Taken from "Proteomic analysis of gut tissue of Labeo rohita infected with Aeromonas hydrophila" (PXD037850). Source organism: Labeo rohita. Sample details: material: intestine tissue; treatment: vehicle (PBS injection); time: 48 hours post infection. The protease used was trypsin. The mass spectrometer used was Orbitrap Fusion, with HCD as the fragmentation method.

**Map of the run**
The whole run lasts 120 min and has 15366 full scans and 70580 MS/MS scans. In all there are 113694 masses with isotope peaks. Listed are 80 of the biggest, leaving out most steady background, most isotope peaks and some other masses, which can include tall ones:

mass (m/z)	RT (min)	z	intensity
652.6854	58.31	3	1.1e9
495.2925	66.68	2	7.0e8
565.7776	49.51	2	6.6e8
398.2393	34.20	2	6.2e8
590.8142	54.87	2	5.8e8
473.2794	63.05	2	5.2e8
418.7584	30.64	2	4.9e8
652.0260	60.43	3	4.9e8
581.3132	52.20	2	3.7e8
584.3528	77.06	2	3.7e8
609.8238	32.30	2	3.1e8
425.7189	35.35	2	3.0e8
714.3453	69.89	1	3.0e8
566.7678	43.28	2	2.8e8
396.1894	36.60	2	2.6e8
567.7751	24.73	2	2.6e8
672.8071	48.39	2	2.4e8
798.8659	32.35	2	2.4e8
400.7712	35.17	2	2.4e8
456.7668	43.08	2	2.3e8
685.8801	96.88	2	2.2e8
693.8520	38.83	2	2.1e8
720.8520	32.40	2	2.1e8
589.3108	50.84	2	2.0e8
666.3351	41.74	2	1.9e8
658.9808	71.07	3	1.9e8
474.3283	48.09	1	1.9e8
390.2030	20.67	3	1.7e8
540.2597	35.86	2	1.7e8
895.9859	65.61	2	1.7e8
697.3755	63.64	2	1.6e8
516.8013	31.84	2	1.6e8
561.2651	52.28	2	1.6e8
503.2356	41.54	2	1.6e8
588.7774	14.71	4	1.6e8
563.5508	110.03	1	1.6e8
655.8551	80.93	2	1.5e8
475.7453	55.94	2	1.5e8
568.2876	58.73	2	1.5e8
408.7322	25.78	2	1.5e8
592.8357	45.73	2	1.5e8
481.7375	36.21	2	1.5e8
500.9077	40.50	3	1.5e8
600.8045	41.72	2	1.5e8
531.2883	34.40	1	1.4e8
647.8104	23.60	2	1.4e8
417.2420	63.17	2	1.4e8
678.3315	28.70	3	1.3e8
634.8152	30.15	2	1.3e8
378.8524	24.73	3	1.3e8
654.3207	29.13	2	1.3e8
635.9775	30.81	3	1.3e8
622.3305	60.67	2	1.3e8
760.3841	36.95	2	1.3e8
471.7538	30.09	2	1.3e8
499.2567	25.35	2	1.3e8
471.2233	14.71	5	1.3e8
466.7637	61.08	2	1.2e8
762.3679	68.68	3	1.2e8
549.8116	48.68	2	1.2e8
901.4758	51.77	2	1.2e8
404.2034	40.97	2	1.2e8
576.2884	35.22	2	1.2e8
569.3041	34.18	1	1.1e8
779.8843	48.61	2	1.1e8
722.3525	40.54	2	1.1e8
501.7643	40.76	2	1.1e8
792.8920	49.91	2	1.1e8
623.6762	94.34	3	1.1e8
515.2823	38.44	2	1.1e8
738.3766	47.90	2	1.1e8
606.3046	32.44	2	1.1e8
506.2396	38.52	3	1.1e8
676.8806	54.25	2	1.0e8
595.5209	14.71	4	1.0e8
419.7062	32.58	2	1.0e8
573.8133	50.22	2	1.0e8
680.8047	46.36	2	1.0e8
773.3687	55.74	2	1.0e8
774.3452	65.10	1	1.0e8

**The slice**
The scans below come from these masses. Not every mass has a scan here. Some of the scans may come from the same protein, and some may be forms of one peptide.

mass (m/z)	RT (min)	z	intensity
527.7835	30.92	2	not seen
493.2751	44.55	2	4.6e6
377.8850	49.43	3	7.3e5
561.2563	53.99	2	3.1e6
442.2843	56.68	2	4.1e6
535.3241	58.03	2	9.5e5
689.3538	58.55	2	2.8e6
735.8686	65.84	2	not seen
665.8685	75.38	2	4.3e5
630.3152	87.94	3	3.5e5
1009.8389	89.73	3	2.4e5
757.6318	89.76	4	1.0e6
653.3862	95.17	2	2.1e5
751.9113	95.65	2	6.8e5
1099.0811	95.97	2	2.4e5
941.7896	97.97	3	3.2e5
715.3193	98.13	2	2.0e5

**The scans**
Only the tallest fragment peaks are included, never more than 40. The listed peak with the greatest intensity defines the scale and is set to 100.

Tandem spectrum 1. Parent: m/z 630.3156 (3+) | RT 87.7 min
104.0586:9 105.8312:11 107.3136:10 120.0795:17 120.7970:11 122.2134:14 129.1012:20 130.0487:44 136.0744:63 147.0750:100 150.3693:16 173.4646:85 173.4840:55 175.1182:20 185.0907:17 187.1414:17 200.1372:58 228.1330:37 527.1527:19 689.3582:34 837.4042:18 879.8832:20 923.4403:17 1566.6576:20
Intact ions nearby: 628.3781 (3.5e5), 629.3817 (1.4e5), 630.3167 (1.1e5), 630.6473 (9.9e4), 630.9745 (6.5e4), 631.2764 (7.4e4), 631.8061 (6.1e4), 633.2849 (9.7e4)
Sequence: unknown

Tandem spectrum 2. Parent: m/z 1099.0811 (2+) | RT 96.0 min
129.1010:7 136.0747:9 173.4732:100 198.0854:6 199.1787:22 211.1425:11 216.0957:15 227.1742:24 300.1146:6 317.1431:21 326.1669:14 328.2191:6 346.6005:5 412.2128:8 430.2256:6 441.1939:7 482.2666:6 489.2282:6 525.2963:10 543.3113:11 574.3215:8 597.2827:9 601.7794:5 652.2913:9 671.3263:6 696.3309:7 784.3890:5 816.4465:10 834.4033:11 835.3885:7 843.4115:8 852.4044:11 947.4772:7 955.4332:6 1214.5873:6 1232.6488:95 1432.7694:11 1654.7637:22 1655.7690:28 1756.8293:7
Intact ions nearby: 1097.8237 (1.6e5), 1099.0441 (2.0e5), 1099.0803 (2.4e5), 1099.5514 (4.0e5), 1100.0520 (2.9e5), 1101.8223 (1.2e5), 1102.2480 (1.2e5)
Sequence: IPLDYYSIPFATPTTALTGR
Reliability: 90%
Assignments:
1232.6488,y12
326.1669,internal PLD
852.4044,b7
834.4033,b7-H2O
1432.7694,y14
211.1425,b2
816.4465,y8
652.2913,internal PLDYY
136.0747,Y immonium
947.4772,b8-H2O
489.2282,internal PLDY

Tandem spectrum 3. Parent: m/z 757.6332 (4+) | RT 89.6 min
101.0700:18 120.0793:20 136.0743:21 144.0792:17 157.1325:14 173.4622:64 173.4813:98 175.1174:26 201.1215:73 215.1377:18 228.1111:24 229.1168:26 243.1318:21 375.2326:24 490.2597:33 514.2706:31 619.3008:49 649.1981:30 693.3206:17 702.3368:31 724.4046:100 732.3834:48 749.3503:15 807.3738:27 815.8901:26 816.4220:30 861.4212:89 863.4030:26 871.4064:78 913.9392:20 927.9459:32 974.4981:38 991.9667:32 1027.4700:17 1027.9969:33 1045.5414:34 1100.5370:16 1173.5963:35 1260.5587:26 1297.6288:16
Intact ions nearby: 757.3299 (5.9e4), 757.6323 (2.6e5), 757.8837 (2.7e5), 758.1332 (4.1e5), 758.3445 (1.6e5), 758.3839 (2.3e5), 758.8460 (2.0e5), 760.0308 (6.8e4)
Sequence: DLPDSLHELHLDNNQIQAIELEDLSR
Reliability: 90%
Assignments:
861.4212,y7
871.4064,b15²⁺
201.1215,a2
619.3008,y5
732.3834,y6
974.4981,y8
1173.5963,y10
1045.5414,y9
490.2597,y4
991.9667,b17²⁺
927.9459,b16²⁺
514.2706,y9-H2O²⁺
807.3738,b14²⁺
175.1174,y1
229.1168,b2
375.2326,y3
243.1318,internal EL
215.1377,internal EL-CO
101.0700,Q immonium

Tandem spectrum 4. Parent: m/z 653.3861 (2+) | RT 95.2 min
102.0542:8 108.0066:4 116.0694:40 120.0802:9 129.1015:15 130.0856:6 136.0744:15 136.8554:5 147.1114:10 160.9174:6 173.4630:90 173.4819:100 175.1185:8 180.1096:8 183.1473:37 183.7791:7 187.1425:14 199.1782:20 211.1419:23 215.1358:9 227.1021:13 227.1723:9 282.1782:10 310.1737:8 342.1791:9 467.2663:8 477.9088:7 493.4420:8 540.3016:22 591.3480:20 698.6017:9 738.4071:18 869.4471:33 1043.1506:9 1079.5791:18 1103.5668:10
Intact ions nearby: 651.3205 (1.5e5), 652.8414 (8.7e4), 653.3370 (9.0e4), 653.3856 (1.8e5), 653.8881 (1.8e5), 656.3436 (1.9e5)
Sequence: ILPIMFPALYK
Reliability: 99%
Assignments:
869.4471,y7
540.3016,y9²⁺
199.1782,a2
591.3480,y5
1079.5791,y9
738.4071,y6
136.0744,Y immonium
129.1015,y1-H2O
282.1782,internal PAL
147.1114,y1
342.1791,internal PIM
227.1723,b2
120.0802,F immonium
310.1737,y2
130.0856,y1-NH3

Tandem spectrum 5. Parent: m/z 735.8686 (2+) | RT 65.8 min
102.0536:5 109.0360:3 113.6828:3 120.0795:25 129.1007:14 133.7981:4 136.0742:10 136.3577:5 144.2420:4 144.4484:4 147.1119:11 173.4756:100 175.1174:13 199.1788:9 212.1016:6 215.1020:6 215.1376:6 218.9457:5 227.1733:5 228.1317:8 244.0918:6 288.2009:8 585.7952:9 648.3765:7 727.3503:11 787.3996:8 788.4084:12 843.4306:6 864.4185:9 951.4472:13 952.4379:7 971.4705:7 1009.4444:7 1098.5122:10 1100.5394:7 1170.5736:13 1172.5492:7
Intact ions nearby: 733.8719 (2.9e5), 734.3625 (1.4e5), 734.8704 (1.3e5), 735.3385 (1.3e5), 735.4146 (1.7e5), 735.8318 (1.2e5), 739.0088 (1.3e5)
Sequence: not identified

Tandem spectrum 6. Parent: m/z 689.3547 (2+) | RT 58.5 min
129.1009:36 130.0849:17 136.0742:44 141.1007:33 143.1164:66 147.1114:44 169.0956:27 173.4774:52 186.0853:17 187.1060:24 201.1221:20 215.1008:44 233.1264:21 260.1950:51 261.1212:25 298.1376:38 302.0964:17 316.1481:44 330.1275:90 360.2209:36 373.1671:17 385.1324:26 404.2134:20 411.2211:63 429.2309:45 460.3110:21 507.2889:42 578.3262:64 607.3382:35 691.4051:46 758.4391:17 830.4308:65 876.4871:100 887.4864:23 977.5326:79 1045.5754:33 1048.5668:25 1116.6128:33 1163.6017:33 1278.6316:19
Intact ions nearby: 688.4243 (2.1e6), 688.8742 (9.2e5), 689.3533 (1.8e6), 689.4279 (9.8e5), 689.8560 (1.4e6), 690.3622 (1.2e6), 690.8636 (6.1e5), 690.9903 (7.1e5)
Sequence: VDDATGQIAFNVK
Reliability: 99%
Assignments:
876.4871,y8
330.1275,b3
977.5326,y9
578.3262,y5
691.4051,y6
147.1114,y1
215.1008,b2
507.2889,y4
129.1009,y1-H2O
360.2209,y3
1163.6017,y11
1048.5668,y10
187.1060,a2
1278.6316,y12
302.0964,internal DDA
186.0853,internal GQ
130.0849,y1-NH3

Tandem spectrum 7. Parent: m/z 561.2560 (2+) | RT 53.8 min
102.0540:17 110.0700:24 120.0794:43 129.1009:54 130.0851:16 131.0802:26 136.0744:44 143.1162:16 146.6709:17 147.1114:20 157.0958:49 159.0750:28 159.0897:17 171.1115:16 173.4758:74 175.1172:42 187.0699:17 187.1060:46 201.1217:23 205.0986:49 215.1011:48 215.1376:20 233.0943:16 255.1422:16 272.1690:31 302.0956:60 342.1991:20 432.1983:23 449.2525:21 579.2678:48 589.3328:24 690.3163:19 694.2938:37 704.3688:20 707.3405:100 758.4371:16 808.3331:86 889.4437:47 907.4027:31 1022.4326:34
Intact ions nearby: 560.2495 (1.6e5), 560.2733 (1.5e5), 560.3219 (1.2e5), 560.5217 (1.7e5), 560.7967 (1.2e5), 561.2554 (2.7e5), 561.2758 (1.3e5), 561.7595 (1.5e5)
Sequence: VDVNDFC[Carbamidomethyl]PR
Reliability: 99%
Assignments:
808.3331,y6
215.1011,b2
579.2678,y4
187.1060,a2
120.0794,F immonium
175.1172,y1
694.2938,y5
1022.4326,y8
272.1690,y2
907.4027,y7
432.1983,y3
255.1422,y2-NH3

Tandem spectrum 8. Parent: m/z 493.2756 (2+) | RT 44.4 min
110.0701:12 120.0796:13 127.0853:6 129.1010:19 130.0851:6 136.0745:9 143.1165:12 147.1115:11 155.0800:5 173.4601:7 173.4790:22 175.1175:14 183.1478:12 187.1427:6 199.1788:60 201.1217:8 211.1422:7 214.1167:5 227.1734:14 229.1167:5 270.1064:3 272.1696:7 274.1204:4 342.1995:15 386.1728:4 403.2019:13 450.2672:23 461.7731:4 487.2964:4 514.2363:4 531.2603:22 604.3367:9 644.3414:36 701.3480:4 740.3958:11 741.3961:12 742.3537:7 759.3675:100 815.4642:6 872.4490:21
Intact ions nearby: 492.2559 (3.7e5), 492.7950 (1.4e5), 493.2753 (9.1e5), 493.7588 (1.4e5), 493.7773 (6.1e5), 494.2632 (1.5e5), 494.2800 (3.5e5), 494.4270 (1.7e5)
Sequence: LLDLQNNR
Reliability: 99%
Assignments:
759.3675,y6
199.1788,a2
644.3414,y5
531.2603,y4
872.4490,y7
342.1995,b3
227.1734,b2
175.1175,y1
403.2019,y3
201.1217,internal LD-CO
229.1167,internal LD
514.2363,y4-NH3
386.1728,y3-NH3

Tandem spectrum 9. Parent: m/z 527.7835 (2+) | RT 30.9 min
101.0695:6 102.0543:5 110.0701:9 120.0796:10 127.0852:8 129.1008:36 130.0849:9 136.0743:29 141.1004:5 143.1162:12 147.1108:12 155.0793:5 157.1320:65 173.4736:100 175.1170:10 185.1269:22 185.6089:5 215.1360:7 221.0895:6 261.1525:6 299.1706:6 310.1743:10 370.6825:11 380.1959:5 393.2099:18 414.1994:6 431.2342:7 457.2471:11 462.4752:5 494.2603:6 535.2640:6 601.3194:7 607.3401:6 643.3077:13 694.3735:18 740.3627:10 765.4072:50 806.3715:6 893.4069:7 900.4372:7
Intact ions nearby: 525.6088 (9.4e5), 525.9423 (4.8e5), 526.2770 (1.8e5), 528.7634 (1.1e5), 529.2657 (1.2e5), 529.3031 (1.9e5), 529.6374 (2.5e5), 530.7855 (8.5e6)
Sequence: no reliable match

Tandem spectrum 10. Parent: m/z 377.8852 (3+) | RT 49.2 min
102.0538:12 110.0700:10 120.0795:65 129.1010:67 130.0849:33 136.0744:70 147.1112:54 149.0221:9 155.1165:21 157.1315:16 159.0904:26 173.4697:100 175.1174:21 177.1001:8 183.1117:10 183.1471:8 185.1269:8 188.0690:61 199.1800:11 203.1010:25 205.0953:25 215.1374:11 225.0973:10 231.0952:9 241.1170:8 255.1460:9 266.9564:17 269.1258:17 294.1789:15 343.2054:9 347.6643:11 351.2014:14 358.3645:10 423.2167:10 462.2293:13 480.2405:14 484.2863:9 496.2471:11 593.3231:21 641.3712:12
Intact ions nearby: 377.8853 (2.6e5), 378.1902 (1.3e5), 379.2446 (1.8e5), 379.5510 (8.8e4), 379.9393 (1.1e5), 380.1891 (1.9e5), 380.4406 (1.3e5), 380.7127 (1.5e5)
Sequence: no peptide assigned

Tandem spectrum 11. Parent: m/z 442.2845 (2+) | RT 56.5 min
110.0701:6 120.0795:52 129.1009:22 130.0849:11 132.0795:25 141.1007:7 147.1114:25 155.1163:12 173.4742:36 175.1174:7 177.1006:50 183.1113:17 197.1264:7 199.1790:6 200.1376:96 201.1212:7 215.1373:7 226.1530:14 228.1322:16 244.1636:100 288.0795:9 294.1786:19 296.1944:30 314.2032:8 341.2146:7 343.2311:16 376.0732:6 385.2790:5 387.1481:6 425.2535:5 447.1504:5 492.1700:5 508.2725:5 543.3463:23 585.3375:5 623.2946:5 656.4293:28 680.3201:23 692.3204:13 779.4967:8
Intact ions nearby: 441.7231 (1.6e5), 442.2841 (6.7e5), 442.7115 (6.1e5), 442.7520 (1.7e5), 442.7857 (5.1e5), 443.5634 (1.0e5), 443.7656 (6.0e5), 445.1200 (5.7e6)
Sequence: NLLTVVPK
Reliability: 99%
Assignments:
244.1636,y2
200.1376,a2
296.1944,internal VVP
656.4293,y6
147.1114,y1
543.3463,y5
129.1009,y1-H2O
183.1113,internal TV-H2O
228.1322,b2
343.2311,y3
226.1530,y2-H2O
130.0849,y1-NH3
314.2032,internal LTV
201.1212,internal TV
341.2146,b3
215.1373,internal LT
197.1264,internal VP

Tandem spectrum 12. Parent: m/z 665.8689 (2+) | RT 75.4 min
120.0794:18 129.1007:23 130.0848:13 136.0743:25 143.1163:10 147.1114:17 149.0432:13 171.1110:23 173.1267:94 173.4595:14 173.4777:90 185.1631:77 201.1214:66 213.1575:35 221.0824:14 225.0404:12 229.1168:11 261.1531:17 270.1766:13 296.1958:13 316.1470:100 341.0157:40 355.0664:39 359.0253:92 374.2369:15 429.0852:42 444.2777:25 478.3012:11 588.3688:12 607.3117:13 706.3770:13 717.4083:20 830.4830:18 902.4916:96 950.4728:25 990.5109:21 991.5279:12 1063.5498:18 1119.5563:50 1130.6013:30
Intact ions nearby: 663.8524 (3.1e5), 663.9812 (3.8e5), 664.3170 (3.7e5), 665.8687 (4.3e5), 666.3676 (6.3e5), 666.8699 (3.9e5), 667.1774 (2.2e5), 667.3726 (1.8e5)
Sequence: TVDIPVVTVMEK
Reliability: 99%
Assignments:
316.1470,b3
902.4916,y8
173.1267,a2
201.1214,b2
1130.6013,y10
129.1007,y1-H2O
147.1114,y1
130.0848,y1-NH3
296.1958,internal PVV
706.3770,y6
607.3117,y5

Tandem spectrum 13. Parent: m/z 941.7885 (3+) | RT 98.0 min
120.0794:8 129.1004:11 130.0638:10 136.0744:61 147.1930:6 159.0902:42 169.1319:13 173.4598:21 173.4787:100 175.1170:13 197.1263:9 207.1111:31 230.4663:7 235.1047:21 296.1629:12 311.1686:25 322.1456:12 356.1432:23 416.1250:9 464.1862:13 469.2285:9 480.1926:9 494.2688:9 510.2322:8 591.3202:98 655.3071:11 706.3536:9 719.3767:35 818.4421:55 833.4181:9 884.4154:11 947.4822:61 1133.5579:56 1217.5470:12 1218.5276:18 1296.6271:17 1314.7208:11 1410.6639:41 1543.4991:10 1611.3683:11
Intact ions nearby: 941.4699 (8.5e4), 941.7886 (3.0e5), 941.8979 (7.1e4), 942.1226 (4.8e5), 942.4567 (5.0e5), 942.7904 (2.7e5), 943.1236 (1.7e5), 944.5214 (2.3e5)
Sequence: SFYN[Deamidated]GISLYGNPVNYWEVQPATFR
Reliability: 75%
Competing matches: SFYNGISLYGN[Deamidated]PVNYWEVQPATFR - 10%
Assignments for the leading candidate:
591.3202,y5
136.0744,Y immonium
947.4822,y8
1133.5579,y9
818.4421,y7
159.0902,W immonium
1410.6639,y11
719.3767,y6
207.1111,a2
311.1686,internal NPV
235.1047,b2
1296.6271,y10
464.1862,internal NYW
169.1319,internal PV-CO
175.1170,y1
1217.5470,b11
296.1629,y5²⁺
197.1263,internal PV
494.2688,y4
120.0794,F immonium

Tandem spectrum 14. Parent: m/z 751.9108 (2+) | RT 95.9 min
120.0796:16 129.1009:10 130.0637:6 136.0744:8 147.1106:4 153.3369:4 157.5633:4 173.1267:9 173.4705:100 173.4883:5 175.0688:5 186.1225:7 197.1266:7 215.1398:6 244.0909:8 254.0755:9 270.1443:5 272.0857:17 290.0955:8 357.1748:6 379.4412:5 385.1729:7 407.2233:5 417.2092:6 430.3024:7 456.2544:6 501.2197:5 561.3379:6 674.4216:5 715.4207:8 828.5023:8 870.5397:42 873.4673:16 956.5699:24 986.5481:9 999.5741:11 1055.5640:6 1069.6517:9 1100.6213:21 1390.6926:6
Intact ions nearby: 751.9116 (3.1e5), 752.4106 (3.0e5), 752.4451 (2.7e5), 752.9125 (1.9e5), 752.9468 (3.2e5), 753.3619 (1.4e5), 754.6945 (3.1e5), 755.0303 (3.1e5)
Sequence: DSSLTEPVIMGLLK
Reliability: 99%
Assignments:
870.5397,y8
1100.6213,y10
272.0857,b3-H2O
999.5741,y9
129.1009,y1-H2O
290.0955,b3
385.1729,b4-H2O
430.3024,y4
561.3379,y5
674.4216,y6
175.0688,a2
147.1106,y1

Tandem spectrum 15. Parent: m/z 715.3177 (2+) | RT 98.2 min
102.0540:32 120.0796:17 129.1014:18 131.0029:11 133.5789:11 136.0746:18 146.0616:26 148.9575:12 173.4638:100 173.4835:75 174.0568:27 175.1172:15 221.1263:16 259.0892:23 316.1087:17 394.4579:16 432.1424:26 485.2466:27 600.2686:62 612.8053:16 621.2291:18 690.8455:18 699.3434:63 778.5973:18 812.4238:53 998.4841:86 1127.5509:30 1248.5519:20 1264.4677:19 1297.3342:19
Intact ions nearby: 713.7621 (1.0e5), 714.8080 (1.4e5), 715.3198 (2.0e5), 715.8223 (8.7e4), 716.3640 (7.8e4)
Sequence: [Acetyl]-MEEGELVDYFR
Reliability: 99%
Assignments:
998.4841,y8
699.3434,y5
600.2686,y4
812.4238,y6
102.0540,E immonium
485.2466,y3
174.0568,b1
432.1424,b3
146.0616,a1
259.0892,internal EE
136.0746,Y immonium
316.1087,internal EEG
120.0796,F immonium
175.1172,y1

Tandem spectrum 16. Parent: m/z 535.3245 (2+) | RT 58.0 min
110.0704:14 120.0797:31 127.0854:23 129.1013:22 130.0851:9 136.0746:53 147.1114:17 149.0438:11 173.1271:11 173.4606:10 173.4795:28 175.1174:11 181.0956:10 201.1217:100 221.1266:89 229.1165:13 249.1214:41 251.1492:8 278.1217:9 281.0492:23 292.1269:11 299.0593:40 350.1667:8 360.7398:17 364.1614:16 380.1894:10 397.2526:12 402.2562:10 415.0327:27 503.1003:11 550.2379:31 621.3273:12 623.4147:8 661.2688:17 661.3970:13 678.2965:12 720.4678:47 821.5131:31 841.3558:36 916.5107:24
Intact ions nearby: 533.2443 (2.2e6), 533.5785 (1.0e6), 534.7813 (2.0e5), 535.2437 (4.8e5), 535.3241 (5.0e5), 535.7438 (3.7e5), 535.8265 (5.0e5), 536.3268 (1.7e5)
Sequence: TFTPLLHLK
Reliability: 99%
Assignments:
221.1266,a2
720.4678,y6
249.1214,b2
821.5131,y7
120.0797,F immonium
129.1013,y1-H2O
147.1114,y1
360.7398,y6²⁺
110.0704,H immonium
397.2526,y3
402.2562,y7-H2O²⁺
130.0851,y1-NH3
623.4147,y5
350.1667,b3
Looks chimeric with: DIYQWC[Carbamidomethyl]GK (2+, m/z 535.24): b2 229.1165, y3 364.1614, y4 550.2379, y5 678.2965, y6 841.3558

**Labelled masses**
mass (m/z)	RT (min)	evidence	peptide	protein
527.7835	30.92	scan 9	not assigned	-
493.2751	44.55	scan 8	LLDLQNNR	Biglycan (A0A498LBF9)
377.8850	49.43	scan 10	not assigned	-
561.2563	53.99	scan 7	VDVNDFC[Carbamidomethyl]PR	Biglycan (A0A498LBF9)
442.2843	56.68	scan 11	NLLTVVPK	Biglycan (A0A498LBF9)
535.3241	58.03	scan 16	TFTPLLHLK	Biglycan (A0A498LBF9)
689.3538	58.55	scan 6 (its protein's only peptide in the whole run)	VDDATGQIAFNVK	Transmembrane emp24 domain-containing 6-like protein (A0A498N363) (rests on one peptide)
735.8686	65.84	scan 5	not assigned	-
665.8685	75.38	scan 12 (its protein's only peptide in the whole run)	TVDIPVVTVMEK	Lysosome membrane protein 2 (A0ABQ8LMT9) (rests on one peptide)
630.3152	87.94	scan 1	not assigned	-
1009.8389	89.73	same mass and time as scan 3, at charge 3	DLPDSLHELHLDNNQIQAIELEDLSR	Biglycan (A0A498LBF9)
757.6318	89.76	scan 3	DLPDSLHELHLDNNQIQAIELEDLSR	Biglycan (A0A498LBF9)
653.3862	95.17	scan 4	ILPIMFPALYK	Serine/threonine-protein phosphatase 2A 56 kDa regulatory subunit delta isoform (A0ABQ8M3U1)
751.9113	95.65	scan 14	DSSLTEPVIMGLLK	Serine/threonine-protein phosphatase 2A 56 kDa regulatory subunit delta isoform (A0ABQ8M3U1)
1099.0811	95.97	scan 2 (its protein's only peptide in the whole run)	IPLDYYSIPFATPTTALTGR	Ubiquitin-associated protein 2 (A0ABQ8LR19) (rests on one peptide)
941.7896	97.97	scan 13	SFYN[Deamidated]GISLYGNPVNYWEVQPATFR (uncertain)	Biglycan (A0A498LBF9)
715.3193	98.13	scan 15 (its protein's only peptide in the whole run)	[Acetyl]-MEEGELVDYFR	Translation initiation factor eIF2B subunit alpha (A0A498MSF0) (rests on one peptide)

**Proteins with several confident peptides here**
- Scans 3, 7, 8, 11, 13 and 16: 6 peptides of Biglycan (ROHU_022977, A0A498LBF9). These scans cover residues 97-104, 136-144, 151-158, 229-254, 318-326 and 333-356 of its 371 residues.
- Scans 4 and 14: 2 peptides of Serine/threonine-protein phosphatase 2A 56 kDa regulatory subunit delta isoform (H4Q32_008910, A0ABQ8M3U1). These scans cover residues 240-253 and 328-338 of its 536 residues.